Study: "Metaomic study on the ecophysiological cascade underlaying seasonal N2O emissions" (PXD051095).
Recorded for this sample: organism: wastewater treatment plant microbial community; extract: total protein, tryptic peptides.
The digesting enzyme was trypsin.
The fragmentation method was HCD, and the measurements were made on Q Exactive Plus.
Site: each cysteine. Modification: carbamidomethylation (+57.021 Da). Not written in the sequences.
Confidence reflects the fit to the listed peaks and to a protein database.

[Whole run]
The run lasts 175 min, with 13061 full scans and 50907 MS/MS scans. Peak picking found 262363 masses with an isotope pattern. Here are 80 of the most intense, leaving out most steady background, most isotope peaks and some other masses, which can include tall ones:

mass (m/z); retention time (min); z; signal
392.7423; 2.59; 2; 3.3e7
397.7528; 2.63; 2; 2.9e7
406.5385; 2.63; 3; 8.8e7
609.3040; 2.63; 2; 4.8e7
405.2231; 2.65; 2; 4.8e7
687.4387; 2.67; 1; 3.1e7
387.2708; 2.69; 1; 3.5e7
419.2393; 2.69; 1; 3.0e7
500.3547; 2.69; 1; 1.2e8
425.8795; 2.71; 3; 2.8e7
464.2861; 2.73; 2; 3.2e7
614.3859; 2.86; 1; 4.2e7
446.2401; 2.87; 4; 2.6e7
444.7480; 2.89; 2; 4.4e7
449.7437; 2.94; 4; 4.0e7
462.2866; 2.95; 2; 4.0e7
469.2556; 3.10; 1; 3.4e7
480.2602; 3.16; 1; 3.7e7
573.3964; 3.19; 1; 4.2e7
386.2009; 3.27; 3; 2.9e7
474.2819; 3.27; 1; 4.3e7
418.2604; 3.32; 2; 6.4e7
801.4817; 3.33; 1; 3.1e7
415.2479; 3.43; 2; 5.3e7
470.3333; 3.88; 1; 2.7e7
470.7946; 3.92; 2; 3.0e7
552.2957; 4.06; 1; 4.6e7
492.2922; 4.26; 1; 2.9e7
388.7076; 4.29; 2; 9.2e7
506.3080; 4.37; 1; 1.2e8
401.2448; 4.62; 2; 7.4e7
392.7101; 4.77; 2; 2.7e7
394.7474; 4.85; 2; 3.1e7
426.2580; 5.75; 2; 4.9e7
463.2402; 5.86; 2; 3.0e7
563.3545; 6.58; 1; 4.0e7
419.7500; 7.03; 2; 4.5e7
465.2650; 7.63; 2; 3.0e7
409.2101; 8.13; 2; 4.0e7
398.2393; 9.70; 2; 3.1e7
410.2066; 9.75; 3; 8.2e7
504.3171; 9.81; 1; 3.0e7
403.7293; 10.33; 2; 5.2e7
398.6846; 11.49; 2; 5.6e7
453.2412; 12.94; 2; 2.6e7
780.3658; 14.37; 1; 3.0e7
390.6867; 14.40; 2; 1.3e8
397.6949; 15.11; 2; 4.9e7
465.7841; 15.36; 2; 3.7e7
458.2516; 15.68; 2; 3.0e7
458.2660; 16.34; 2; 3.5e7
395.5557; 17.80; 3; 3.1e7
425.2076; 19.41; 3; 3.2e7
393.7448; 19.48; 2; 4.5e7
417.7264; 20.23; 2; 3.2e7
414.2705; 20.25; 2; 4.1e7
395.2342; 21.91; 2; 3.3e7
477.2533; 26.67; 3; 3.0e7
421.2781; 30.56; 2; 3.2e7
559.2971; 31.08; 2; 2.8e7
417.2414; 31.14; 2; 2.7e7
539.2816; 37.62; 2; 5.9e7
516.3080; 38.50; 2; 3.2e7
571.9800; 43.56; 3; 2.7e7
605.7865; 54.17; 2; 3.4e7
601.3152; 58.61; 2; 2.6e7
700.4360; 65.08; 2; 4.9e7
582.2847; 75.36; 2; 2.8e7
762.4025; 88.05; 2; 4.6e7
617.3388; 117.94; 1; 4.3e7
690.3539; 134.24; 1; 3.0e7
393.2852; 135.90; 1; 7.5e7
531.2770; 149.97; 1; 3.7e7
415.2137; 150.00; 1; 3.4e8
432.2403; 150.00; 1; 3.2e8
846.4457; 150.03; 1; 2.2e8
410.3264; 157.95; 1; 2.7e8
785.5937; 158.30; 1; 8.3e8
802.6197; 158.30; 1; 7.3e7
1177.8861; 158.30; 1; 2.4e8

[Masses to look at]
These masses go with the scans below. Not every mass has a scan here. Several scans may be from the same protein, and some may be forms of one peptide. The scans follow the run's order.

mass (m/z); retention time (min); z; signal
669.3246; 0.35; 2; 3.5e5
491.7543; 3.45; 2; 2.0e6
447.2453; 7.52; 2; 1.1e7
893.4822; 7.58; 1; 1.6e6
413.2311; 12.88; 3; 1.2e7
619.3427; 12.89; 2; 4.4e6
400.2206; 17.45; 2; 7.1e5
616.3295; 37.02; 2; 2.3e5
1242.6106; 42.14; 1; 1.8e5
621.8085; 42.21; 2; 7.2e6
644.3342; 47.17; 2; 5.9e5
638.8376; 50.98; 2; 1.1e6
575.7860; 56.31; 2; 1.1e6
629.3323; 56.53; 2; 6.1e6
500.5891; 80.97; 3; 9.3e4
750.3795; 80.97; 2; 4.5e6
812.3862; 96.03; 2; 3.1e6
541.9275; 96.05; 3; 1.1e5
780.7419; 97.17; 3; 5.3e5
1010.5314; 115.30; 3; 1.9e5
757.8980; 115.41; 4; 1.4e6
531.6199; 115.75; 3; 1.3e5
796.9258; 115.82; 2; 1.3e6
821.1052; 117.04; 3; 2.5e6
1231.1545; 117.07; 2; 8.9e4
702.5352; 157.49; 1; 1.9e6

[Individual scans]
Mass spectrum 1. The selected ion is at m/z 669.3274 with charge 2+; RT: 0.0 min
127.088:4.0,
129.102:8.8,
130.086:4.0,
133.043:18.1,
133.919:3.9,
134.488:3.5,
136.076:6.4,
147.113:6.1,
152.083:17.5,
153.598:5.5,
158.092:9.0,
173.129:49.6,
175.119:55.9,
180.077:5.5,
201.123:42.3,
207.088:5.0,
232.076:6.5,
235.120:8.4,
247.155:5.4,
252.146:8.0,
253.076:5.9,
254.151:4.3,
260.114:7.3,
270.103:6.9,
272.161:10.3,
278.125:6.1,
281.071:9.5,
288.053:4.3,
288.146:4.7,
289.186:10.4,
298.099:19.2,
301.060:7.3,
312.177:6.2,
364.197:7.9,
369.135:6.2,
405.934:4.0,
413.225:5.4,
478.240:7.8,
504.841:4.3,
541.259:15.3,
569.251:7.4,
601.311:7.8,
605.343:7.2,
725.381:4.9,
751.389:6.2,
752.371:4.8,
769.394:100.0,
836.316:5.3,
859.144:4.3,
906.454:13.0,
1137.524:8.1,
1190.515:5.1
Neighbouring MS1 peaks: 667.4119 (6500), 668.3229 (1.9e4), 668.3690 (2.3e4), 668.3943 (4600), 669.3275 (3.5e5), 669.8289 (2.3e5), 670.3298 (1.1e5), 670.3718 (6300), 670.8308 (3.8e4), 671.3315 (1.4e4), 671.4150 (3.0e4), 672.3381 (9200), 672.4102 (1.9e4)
Marked peaks:
175.119  y1 +R
312.177  y2 +H
413.225  y3 +T
601.311  y5 +ST
769.394  y7 +PA
906.454  y8 +H
1137.524  y10 +AC
201.123  b2 +SL
272.161  b3 +A
569.251  b5 +CH
158.092  y1-NH3
751.389  y7-H2O
752.371  y7-NH3
254.151  b3-H2O
173.129  a2
541.259  a5
232.076  int(AC)
235.120  int(HP)
270.103  int(CH-CO)
298.099  int(CH)
369.135  int(ACH)
133.043  Imm-C(cam)
Interpretation: SLACHPASTTHR
Posterior probability: 90%

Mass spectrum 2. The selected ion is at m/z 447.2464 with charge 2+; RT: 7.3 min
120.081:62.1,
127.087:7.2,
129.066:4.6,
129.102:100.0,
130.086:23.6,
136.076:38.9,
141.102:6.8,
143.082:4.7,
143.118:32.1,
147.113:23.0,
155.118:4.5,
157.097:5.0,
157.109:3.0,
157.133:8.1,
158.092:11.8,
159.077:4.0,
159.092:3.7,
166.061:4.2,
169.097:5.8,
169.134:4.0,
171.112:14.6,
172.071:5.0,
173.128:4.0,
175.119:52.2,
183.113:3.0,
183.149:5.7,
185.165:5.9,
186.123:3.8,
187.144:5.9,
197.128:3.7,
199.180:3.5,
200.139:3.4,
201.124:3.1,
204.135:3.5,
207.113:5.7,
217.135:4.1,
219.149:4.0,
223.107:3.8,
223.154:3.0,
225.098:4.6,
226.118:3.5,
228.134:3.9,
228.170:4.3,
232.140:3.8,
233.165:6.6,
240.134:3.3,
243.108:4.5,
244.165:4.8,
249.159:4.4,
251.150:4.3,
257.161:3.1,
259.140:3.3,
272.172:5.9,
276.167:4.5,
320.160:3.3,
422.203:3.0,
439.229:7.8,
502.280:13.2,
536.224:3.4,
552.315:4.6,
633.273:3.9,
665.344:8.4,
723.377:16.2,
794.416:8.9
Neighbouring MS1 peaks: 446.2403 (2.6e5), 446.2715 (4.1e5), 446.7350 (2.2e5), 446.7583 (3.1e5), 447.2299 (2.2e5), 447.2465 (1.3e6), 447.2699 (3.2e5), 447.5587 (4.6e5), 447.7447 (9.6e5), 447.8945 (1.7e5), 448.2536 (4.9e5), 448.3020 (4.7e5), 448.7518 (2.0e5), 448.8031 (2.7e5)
Marked peaks:
175.119  y1 +R
276.167  y2 +T
439.229  y3 +Y
552.315  y4 +I
723.377  y6 +GN
794.416  y7 +A
171.112  b2 +VA
228.134  b3 +G
157.109  y1-H2O
158.092  y1-NH3
259.140  y2-NH3
422.203  y3-NH3
143.118  a2
200.139  a3
243.108  int(AGN)
136.076  Imm-Y
Interpretation: VAGNIYTR
Posterior probability: 99%

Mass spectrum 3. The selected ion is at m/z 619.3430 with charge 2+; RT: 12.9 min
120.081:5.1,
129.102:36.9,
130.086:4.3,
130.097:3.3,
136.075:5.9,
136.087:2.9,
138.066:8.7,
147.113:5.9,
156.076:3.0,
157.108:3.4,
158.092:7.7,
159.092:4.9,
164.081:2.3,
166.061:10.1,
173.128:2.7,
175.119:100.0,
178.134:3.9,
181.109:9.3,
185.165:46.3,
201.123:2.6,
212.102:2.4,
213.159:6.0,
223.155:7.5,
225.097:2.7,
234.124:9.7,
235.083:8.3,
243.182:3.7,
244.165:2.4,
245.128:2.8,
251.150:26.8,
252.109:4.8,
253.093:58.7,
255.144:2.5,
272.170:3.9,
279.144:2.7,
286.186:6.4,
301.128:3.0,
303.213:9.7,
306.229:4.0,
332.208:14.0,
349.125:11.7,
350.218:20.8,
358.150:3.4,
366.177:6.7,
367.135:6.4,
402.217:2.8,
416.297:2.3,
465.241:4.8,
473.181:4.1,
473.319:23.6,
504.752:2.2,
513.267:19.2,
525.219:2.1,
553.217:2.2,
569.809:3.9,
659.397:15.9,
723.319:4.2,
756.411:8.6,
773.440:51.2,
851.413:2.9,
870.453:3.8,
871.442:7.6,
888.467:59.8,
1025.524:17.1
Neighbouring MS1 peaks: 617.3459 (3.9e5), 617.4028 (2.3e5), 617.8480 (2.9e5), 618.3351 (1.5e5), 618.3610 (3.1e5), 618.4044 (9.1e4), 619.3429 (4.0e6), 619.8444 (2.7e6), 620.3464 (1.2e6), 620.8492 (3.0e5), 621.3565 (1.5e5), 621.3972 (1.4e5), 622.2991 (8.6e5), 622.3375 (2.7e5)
Marked peaks:
175.119  y1 +R
303.213  y2 +K
416.297  y3 +I
473.319  y4 +G
659.397  y5 +W
773.440  y6 +N
888.467  y7 +D
1025.524  y8 +H
513.267  y8^2
569.809  y9^2 +L
213.159  b2 +VL
350.218  b3 +H
465.241  b4 +D
157.108  y1-H2O
158.092  y1-NH3
286.186  y2-NH3
756.411  y6-NH3
870.453  y7-H2O
871.442  y7-NH3
504.752  y8-NH3^2
332.208  b3-H2O
185.165  a2
223.155  int(LH-CO)
225.097  int(HD-CO)
251.150  int(LH)
253.093  int(HD)
301.128  int(NW)
358.150  int(NWG)
366.177  int(LHD)
367.135  int(HDN)
553.217  int(HDNW)
159.092  Imm-W
Interpretation: VLHDNWGIKR
Posterior probability: 99%

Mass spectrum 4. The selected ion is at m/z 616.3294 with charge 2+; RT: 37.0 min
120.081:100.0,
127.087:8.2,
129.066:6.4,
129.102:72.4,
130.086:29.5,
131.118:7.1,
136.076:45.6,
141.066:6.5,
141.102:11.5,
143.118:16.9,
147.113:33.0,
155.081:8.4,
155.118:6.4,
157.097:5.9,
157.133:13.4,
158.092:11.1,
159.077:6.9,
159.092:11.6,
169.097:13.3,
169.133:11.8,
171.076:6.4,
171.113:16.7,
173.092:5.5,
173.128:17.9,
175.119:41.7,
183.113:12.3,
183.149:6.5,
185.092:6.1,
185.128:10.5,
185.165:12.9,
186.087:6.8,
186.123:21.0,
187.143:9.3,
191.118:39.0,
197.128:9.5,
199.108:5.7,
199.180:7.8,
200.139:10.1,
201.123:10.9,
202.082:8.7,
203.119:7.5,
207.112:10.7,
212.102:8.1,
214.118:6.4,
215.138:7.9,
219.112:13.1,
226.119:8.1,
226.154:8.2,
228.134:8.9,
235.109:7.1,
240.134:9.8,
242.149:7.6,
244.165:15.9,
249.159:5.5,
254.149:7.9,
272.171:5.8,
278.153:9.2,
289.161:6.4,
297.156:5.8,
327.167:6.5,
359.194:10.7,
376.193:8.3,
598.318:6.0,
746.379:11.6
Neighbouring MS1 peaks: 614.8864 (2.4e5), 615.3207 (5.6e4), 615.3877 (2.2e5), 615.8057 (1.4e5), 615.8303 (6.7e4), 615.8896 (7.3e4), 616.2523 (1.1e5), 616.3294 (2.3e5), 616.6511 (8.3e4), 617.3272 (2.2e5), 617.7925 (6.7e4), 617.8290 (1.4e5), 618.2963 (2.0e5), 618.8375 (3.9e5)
Marked peaks:
175.119  y1 +R
289.161  y3 +GG
376.193  y4 +S
746.379  y7 +EQL
171.113  b2 +LG
158.092  y1-NH3
240.134  b3-H2O
143.118  a2
Interpretation: LGSNIEQLSGGR picked at isotope +1
Posterior probability: 65%
Competing matches: something else (35%)

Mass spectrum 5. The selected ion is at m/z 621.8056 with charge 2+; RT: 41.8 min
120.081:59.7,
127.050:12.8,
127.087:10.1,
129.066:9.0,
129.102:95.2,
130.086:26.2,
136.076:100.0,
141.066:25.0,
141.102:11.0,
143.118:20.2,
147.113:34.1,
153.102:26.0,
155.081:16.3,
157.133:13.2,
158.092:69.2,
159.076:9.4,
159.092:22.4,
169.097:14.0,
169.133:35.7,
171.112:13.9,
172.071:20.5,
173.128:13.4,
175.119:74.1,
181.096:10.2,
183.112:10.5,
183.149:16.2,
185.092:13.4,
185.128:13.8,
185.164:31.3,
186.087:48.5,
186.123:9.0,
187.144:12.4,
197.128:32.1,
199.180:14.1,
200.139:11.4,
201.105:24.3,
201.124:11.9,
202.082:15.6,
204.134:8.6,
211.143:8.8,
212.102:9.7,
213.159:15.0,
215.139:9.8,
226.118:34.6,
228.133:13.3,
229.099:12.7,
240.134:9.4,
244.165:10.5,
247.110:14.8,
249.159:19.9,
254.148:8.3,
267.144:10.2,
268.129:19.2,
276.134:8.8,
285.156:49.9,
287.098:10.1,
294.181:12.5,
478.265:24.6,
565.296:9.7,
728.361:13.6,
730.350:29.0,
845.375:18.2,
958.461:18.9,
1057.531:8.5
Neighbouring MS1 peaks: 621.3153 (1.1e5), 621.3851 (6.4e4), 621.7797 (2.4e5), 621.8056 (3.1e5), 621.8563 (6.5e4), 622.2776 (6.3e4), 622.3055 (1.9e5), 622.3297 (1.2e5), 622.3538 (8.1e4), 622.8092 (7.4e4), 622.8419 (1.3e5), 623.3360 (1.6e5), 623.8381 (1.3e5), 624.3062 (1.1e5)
Marked peaks:
175.119  y1 +R
730.350  y5
845.375  y6 +D
958.461  y7 +I
1057.531  y8 +V
186.087  b2 +NA
285.156  b3 +V
267.144  b3-H2O
268.129  b3-NH3
158.092  a2
136.076  Imm-Y
Interpretation: NAVIDYQTYR
Posterior probability: 90%

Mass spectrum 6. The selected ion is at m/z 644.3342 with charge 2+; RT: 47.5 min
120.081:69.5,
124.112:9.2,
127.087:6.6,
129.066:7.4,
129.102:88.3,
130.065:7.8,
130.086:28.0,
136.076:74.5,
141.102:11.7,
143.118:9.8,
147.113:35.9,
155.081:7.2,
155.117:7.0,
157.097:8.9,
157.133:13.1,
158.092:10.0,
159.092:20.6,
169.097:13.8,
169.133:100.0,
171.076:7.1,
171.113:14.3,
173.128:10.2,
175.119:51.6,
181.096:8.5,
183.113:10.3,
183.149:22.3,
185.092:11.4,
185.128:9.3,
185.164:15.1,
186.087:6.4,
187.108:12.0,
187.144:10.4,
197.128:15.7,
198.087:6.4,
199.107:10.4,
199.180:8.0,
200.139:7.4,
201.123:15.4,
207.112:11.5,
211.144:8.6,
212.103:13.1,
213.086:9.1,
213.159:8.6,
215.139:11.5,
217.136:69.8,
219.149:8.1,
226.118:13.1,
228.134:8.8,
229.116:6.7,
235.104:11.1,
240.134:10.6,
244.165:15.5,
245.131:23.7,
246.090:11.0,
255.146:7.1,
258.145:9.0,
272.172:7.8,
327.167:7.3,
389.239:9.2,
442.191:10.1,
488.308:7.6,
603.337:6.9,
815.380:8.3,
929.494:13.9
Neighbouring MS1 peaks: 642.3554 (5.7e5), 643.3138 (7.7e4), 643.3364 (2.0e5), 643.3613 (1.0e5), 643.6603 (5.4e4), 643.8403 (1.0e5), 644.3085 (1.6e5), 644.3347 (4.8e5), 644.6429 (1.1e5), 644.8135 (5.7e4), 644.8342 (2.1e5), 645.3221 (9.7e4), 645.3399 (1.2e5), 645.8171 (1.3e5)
Marked peaks:
147.113  y1 +K
389.239  y3 +LE
488.308  y4 +V
603.337  y5 +D
929.494  y8 +PTQ
245.131  b2 +IM
129.102  y1-H2O
130.086  y1-NH3
258.145  y2-H2O
217.136  a2
Interpretation: IMNPTQDVLEK
Posterior probability: 99%

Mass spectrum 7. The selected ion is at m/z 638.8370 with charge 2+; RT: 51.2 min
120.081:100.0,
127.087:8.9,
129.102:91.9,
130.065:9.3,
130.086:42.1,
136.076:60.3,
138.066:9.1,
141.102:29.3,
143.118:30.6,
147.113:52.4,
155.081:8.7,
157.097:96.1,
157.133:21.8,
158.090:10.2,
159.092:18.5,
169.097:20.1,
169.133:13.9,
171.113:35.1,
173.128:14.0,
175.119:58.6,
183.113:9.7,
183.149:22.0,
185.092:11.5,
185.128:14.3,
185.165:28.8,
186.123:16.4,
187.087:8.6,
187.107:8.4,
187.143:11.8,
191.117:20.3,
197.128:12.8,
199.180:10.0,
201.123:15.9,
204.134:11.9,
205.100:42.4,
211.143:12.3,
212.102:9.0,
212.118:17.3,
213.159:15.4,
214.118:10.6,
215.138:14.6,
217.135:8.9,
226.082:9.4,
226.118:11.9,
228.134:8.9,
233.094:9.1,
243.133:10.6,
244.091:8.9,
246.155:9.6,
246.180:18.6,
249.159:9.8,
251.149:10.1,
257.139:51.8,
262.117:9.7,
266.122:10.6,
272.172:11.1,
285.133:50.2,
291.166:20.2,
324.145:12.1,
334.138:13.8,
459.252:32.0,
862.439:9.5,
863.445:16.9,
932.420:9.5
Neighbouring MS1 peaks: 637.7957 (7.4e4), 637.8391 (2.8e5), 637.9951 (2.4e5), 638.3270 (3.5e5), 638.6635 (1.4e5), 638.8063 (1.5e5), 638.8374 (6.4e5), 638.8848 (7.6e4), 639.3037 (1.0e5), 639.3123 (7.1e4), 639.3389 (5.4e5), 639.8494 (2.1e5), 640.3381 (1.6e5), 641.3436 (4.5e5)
Marked peaks:
147.113  y1 +K
246.180  y2 +V
285.133  b2 +HF
932.420  b8
129.102  y1-H2O
130.086  y1-NH3
459.252  y8-H2O^2
324.145  b3-H2O
257.139  a2
120.081  Imm-F
Interpretation: HFGFTVENVVK
Posterior probability: 90%

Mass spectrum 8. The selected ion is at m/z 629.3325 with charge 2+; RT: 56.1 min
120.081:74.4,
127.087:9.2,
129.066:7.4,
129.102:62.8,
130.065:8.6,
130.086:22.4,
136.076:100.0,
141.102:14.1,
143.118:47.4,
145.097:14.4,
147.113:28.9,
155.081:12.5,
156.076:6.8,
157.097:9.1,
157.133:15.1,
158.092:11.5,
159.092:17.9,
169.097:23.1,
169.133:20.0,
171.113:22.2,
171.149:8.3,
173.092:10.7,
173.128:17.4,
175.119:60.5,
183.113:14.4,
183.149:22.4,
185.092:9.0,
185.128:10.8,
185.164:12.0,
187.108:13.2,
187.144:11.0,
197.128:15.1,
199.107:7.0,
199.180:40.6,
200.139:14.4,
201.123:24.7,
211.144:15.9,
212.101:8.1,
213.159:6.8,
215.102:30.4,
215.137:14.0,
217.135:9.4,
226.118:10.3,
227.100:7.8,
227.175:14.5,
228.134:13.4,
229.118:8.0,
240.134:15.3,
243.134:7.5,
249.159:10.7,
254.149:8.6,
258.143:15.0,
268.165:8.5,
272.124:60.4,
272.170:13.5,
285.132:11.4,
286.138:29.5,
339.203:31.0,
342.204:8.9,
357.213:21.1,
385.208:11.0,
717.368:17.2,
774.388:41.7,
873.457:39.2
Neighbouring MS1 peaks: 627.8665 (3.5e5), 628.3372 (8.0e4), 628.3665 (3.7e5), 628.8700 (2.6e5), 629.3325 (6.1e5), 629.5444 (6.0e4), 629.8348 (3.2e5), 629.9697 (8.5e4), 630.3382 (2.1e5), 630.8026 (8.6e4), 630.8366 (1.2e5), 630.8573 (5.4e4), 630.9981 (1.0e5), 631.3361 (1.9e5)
Marked peaks:
175.119  y1 +R
717.368  y6
774.388  y7 +G
873.457  y8 +V
215.102  b2 +VD
272.124  b3 +G
385.208  b4 +I
158.092  y1-NH3
187.108  a2
357.213  a4
226.118  int(GPA)
254.149  int(VGP)
286.138  int(DGI)
159.092  Imm-W
Interpretation: VDGIVGPATWSR
Posterior probability: 99%

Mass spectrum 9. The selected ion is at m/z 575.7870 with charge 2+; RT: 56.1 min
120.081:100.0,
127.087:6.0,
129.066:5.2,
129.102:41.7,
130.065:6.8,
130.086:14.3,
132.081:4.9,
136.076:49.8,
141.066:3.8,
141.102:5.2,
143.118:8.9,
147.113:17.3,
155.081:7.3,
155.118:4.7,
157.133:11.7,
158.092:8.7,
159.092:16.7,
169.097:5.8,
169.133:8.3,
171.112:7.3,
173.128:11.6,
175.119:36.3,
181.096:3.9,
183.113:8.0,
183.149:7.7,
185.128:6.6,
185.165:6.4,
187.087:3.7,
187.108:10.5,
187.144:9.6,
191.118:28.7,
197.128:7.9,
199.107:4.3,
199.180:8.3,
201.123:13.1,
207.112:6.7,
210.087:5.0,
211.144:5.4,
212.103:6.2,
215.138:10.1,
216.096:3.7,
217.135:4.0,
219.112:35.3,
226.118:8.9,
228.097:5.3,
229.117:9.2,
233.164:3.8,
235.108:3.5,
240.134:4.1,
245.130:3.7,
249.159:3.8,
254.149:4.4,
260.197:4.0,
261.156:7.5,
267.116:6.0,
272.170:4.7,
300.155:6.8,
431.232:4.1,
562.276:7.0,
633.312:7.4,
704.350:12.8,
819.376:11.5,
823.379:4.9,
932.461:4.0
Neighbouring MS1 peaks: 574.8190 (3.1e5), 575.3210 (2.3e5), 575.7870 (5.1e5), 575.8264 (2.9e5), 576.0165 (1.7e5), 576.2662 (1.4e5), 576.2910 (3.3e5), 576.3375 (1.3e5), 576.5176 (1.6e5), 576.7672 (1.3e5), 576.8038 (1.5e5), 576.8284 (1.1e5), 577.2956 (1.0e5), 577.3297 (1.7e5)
Marked peaks:
175.119  y1 +R
431.232  y4 +NAA
562.276  y5 +M
633.312  y6 +A
704.350  y7 +A
819.376  y8 +D
932.461  y9 +I
219.112  b2 +FA
158.092  y1-NH3
191.118  a2
300.155  int(AID)
120.081  Imm-F
Interpretation: FAIDAAMNAAR
Posterior probability: 99%

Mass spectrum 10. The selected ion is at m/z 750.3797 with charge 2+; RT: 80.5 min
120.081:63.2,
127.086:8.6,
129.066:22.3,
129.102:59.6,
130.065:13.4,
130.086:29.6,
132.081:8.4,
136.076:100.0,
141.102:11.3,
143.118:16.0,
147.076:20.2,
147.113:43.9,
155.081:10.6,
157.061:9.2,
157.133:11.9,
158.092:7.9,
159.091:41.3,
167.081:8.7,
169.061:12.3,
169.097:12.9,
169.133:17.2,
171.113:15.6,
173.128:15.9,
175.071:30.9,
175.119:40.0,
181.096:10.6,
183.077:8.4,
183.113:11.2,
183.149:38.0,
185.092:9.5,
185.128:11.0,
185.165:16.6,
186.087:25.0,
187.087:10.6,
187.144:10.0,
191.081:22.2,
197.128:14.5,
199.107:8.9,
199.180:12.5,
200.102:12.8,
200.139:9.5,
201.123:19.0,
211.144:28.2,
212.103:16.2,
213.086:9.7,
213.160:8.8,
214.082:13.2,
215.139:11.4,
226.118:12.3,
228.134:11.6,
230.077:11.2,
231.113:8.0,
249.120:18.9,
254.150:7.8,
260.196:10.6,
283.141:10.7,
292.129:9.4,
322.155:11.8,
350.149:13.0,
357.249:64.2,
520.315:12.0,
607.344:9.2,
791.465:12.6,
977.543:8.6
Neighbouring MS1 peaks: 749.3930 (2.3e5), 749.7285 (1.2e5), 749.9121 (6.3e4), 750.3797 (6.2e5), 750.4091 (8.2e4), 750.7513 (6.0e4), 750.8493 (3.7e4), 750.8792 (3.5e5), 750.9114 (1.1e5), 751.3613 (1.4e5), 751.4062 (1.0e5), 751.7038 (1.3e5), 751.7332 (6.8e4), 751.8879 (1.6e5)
Marked peaks:
147.113  y1 +K
260.196  y2 +L
357.249  y3 +P
520.315  y4 +Y
607.344  y5 +S
791.465  y7 +AL
977.543  y8 +W
175.071  b2 +SS
129.102  y1-H2O
130.086  y1-NH3
157.061  b2-H2O
214.082  b3-H2O
147.076  a2
136.076  Imm-Y
159.091  Imm-W
Interpretation: SSGQYWALSYPLK
Posterior probability: 99%

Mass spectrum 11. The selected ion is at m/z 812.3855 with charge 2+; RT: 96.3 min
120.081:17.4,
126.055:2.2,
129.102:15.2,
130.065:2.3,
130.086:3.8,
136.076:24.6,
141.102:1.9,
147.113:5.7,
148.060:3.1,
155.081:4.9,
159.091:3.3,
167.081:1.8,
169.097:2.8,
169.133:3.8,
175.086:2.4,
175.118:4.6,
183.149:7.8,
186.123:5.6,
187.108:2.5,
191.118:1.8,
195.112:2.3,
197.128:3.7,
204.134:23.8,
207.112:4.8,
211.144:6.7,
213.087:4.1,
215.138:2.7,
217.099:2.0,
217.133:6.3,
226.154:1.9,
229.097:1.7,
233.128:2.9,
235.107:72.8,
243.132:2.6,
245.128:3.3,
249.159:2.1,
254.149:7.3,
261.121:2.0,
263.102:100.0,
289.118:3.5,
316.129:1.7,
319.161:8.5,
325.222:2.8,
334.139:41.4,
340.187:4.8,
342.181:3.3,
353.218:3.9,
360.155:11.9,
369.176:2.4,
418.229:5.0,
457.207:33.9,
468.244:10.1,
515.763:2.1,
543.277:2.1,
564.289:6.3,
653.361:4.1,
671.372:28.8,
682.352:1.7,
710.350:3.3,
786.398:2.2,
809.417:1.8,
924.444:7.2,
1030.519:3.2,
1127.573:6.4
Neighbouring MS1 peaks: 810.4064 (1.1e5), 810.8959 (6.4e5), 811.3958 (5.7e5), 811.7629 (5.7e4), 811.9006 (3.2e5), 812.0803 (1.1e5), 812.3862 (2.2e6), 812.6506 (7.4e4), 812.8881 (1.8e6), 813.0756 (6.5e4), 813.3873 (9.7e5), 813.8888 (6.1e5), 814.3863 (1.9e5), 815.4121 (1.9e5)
Marked peaks:
147.113  y1 +K
204.134  y2 +G
319.161  y3 +D
418.229  y4 +V
671.372  y7 +PGV
786.398  y8 +D
1030.519  y10 +PF
515.763  y10^2
1127.573  y11 +P
564.289  y11^2
263.102  b2 +DF
334.139  b3 +A
129.102  y1-H2O
130.086  y1-NH3
186.123  y2-H2O
187.108  y2-NH3
653.361  y7-H2O
316.129  b3-H2O
235.107  a2
155.081  int(PG)
195.112  int(PP)
213.087  int(DP)
217.133  int(PF-CO)
233.128  int(YP-CO)
245.128  int(PF)
254.149  int(PGV)
261.121  int(YP)
342.181  int(PPF)
353.218  int(PGVV)
360.155  int(PFD)
369.176  int(DPGV)
457.207  int(PPFD)
468.244  int(PGVVD)
120.081  Imm-F
136.076  Imm-Y
Interpretation: DFAYPPFDPGVVDGK
Posterior probability: 99%

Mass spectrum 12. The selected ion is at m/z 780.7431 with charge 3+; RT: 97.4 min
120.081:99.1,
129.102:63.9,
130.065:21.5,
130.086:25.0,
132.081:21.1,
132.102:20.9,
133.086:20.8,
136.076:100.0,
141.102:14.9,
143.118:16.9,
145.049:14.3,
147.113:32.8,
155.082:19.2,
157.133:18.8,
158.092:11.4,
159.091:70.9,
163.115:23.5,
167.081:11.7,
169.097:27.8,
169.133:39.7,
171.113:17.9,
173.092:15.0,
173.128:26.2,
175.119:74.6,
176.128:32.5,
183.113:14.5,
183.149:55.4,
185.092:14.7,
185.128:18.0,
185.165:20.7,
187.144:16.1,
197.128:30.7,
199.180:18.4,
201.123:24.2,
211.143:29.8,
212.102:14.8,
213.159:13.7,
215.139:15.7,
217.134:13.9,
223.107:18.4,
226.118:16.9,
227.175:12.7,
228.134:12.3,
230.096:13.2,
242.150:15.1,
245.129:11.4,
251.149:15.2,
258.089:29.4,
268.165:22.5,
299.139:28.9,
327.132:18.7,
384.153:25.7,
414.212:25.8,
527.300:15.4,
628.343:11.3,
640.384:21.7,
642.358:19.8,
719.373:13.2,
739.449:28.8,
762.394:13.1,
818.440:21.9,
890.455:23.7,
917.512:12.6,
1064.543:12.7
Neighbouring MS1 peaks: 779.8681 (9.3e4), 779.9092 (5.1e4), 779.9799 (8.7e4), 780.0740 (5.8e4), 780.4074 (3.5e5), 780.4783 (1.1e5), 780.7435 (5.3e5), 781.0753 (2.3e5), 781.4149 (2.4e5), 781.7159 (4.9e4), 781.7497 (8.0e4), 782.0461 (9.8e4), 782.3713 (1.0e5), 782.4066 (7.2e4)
Marked peaks:
147.113  y1 +K
762.394  y7
890.455  y9 +GA
414.212  b3 +YIH
527.300  b4 +I
640.384  b5 +L
739.449  b6 +V
129.102  y1-H2O
130.086  y1-NH3
268.165  int(PLG)
136.076  Imm-Y
159.091  Imm-W
Interpretation: YIHILVPCPLGWGAASQDTIK picked at isotope +1
Posterior probability: 80%
Competing matches: something else (20%)

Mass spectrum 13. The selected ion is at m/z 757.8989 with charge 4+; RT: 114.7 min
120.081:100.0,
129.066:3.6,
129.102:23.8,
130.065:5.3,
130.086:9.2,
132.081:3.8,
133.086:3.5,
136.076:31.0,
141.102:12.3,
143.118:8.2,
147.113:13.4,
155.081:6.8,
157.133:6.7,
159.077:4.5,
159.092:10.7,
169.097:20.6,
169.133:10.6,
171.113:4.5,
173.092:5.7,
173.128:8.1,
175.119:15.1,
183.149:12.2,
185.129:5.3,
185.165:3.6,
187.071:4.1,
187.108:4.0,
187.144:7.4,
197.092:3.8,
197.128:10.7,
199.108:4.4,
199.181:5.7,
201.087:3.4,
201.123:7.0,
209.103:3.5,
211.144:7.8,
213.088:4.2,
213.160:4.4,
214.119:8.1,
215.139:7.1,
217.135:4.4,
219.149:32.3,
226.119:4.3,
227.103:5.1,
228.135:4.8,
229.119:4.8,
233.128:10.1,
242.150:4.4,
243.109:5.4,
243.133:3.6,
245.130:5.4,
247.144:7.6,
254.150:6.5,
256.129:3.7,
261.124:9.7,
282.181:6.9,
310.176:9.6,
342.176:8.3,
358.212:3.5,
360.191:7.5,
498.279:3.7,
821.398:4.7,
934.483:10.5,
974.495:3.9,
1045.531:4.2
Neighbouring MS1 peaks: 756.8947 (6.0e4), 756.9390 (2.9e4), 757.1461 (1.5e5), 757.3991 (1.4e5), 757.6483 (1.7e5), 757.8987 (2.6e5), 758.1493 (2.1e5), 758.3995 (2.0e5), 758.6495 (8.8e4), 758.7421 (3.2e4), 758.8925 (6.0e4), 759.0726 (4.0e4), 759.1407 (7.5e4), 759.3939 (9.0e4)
Marked peaks:
147.113  y1 +K
310.176  y2 +Y
974.495  y8
1045.531  y9 +A
247.144  b2 +FV
129.102  y1-H2O
130.086  y1-NH3
219.149  a2
228.135  int(VAG)
242.150  int(AGL)
282.181  int(PAI)
360.191  int(PYV)
120.081  Imm-F
136.076  Imm-Y
Interpretation: FVPAIAMAHEIPYVATATVAGLHDLEYK picked at isotope +1
Posterior probability: 60%
Competing matches: something else (40%)

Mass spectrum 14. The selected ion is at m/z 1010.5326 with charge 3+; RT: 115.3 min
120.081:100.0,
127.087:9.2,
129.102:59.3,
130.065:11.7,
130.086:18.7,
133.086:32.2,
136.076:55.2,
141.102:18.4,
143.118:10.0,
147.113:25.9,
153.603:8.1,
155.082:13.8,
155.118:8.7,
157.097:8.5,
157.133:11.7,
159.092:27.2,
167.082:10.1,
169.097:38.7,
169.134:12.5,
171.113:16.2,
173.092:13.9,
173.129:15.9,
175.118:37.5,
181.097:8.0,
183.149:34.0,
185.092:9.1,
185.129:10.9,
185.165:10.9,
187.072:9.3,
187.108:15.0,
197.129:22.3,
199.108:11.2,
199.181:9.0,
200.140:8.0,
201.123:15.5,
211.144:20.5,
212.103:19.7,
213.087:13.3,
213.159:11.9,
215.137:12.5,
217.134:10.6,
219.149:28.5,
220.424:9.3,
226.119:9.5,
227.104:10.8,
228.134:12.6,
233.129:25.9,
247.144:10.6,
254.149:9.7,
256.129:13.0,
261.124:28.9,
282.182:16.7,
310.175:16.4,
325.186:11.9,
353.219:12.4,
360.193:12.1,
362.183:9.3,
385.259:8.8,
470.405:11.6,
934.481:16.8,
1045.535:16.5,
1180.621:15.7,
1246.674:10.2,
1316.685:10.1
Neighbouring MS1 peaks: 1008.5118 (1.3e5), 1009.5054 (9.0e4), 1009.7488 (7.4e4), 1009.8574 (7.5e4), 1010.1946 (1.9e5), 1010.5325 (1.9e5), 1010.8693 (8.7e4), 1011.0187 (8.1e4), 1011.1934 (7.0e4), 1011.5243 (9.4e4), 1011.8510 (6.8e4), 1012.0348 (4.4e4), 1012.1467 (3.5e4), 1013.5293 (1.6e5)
Marked peaks:
147.113  y1 +K
310.175  y2 +Y
1045.535  y9
1316.685  y12 +ATV
247.144  b2 +FV
1180.621  b11
129.102  y1-H2O
130.086  y1-NH3
219.149  a2
228.134  int(VAG)
282.182  int(PAI)
353.219  int(PAIA)
360.193  int(PYV)
120.081  Imm-F
136.076  Imm-Y
Interpretation: FVPAIAMAHEIPYVATATVAGLHDLEYK picked at isotope +2
Posterior probability: 60%
Competing matches: something else (40%)

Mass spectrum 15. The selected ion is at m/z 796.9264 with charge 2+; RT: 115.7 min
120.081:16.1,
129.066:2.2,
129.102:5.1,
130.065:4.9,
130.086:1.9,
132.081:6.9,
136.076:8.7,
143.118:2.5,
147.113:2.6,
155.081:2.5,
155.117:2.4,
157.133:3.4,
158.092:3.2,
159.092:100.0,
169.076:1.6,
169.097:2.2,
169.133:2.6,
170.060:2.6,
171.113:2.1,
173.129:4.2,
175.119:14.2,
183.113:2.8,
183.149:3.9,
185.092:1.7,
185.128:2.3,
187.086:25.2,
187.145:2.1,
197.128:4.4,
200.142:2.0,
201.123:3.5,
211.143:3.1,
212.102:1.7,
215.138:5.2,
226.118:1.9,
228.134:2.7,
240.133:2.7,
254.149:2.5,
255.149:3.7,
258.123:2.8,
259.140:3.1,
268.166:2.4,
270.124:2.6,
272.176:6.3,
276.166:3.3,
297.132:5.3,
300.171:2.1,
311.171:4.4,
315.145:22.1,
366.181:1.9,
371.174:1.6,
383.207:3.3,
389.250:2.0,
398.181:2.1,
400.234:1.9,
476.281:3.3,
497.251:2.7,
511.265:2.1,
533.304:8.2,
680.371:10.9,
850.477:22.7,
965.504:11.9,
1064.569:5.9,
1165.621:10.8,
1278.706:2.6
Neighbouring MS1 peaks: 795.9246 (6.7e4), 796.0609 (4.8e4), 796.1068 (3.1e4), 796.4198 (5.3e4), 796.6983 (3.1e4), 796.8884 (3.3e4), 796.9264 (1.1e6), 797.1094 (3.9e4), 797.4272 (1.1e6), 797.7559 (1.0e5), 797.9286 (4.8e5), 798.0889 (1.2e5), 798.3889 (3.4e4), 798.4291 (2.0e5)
Marked peaks:
175.119  y1 +R
276.166  y2 +T
389.250  y3 +L
476.281  y4 +S
533.304  y5 +G
680.371  y6 +F
850.477  y8 +GI
965.504  y9 +D
1064.569  y10 +V
1165.621  y11 +T
1278.706  y12 +L
129.066  b2 +GA
315.145  b3 +W
158.092  y1-NH3
259.140  y2-NH3
297.132  b3-H2O
511.265  b5-H2O
143.118  int(GI-CO)
171.113  int(GI)
173.129  int(TV-CO)
183.113  int(TV-H2O)
187.145  int(LT-CO)
197.128  int(LT-H2O)
201.123  int(TV)
215.138  int(LT)
258.123  int(AW)
272.176  int(WL-CO)
300.171  int(WL)
120.081  Imm-F
159.092  Imm-W
Interpretation: GAWLTVDGIFGSLTR
Posterior probability: 99%

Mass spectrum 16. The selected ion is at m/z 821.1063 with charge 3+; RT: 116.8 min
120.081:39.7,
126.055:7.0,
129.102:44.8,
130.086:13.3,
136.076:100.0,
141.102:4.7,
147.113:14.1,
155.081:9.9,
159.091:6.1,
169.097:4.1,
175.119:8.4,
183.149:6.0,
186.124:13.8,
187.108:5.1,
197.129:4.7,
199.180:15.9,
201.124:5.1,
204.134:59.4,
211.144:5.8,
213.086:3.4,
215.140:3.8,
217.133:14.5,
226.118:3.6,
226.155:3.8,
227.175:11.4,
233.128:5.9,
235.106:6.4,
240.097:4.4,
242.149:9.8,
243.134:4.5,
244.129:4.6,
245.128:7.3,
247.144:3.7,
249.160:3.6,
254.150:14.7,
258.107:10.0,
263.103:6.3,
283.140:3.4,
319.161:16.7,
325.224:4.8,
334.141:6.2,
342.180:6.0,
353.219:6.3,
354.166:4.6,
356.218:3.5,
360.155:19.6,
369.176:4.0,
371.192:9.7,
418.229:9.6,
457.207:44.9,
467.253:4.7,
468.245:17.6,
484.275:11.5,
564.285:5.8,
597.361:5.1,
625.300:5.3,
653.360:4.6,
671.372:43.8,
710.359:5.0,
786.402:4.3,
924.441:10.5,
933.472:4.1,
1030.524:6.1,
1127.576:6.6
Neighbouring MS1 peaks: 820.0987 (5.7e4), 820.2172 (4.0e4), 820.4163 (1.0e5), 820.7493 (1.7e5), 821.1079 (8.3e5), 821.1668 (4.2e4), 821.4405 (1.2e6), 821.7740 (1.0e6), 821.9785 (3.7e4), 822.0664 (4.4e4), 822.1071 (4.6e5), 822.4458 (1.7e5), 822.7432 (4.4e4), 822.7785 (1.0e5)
Against scan 11, this peptide measures about 837.54 Da heavier. Shared peaks include that scan's y2, y3, y4, y7, y8, y10, y11 and y11^2.
Marked peaks:
147.113  y1 +K
204.134  y2 +G
319.161  y3 +D
418.229  y4 +V
671.372  y7 +PGV
786.402  y8 +D
933.472  y9 +F
1030.524  y10 +P
1127.576  y11 +P
564.285  y11^2
227.175  b2 +LL
484.275  b4 +QE
597.361  b5 +I
129.102  y1-H2O
130.086  y1-NH3
186.124  y2-H2O
187.108  y2-NH3
653.360  y7-H2O
467.253  b4-NH3
199.180  a2
155.081  int(PG)
213.086  int(DP)
215.140  int(EI-CO)
217.133  int(PF-CO)
235.106  int(AY)
240.097  int(QE-H2O)
242.149  int(LQ)
243.134  int(EI)
244.129  int(KD)
245.128  int(PF)
254.150  int(PGV)
258.107  int(QE)
263.103  int(DF)
334.141  int(DFA)
342.180  int(PPF)
353.219  int(PGVV)
356.218  int(EIL)
360.155  int(PFD)
369.176  int(DPGV)
371.192  int(LQE)
457.207  int(PPFD)
468.245  int(PGVVD)
120.081  Imm-F
136.076  Imm-Y
Interpretation: LLQEILKDFAYPPFDPGVVDGK
Posterior probability: 99%

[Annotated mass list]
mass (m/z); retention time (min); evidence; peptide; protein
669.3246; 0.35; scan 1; SLACHPASTTHR; O-acetylhomoserine sulfhydrylase (A0A5S4EI21)
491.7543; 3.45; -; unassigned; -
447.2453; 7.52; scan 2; VAGNIYTR; O-acetylhomoserine sulfhydrylase (A0A5S4EI21)
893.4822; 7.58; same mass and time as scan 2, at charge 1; VAGNIYTR; O-acetylhomoserine sulfhydrylase (A0A5S4EI21)
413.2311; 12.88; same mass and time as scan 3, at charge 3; VLHDNWGIKR; a variant or close relative of gap
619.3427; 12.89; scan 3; VLHDNWGIKR; a variant or close relative of gap
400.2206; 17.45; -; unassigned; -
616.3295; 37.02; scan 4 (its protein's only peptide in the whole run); LGSNIEQLSGGR picked at isotope +1 (uncertain); C4-dicarboxylate ABC transporter substrate-binding protein (A0A6A7RN83), if the peptide is right (rests on one peptide)
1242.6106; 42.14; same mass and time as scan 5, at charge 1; NAVIDYQTYR; Peptidoglycan-binding domain 1 protein (R4Z550)
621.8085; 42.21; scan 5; NAVIDYQTYR; Peptidoglycan-binding domain 1 protein (R4Z550)
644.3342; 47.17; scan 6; IMNPTQDVLEK; O-acetylhomoserine sulfhydrylase (A0A5S4EI21)
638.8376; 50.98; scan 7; HFGFTVENVVK; Transketolase (A0A285BYY5)
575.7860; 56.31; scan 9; FAIDAAMNAAR; Pyruvate:ferredoxin oxidoreductase, beta subunit (A0A5S4ENT4)
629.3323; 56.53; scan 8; VDGIVGPATWSR; Peptidoglycan-binding domain 1 protein (R4Z550)
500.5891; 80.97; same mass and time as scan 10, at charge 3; SSGQYWALSYPLK; Peptidoglycan-binding domain 1 protein (R4Z550)
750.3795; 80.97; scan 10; SSGQYWALSYPLK; Peptidoglycan-binding domain 1 protein (R4Z550)
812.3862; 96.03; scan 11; DFAYPPFDPGVVDGK; Peptidoglycan-binding domain 1 protein (R4Z550)
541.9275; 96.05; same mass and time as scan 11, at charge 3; DFAYPPFDPGVVDGK; Peptidoglycan-binding domain 1 protein (R4Z550)
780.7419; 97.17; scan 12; YIHILVPCPLGWGAASQDTIK picked at isotope +1 (uncertain); Pyruvate:ferredoxin oxidoreductase, beta subunit (A0A5S4ENT4), if the peptide is right
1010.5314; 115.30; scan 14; FVPAIAMAHEIPYVATATVAGLHDLEYK picked at isotope +2 (uncertain); Pyruvate:ferredoxin oxidoreductase, beta subunit (A0A5S4ENT4), if the peptide is right
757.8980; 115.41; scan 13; FVPAIAMAHEIPYVATATVAGLHDLEYK picked at isotope +1 (uncertain); Pyruvate:ferredoxin oxidoreductase, beta subunit (A0A5S4ENT4), if the peptide is right
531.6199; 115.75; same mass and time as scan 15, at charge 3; GAWLTVDGIFGSLTR; Peptidoglycan-binding domain 1 protein (R4Z550)
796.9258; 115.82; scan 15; GAWLTVDGIFGSLTR; Peptidoglycan-binding domain 1 protein (R4Z550)
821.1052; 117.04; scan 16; LLQEILKDFAYPPFDPGVVDGK; Peptidoglycan-binding domain 1 protein (R4Z550)
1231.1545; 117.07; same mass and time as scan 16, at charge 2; LLQEILKDFAYPPFDPGVVDGK; Peptidoglycan-binding domain 1 protein (R4Z550)
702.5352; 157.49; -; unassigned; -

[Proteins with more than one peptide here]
- Scans 1, 2 and 6: 3 peptides of O-acetylhomoserine sulfhydrylase (ACCUM_2828, A0A5S4EI21, Candidatus Accumulibacter). These scans cover residues 47-65 and 376-387 of its 426 residues.
- Scans 5, 8, 10, 11, 15 and 16: 6 peptides of Peptidoglycan-binding domain 1 protein (BN381_40045, R4Z550, Candidatus Neomicrothrix). These scans cover residues 26-75 and 92-113 of its 147 residues.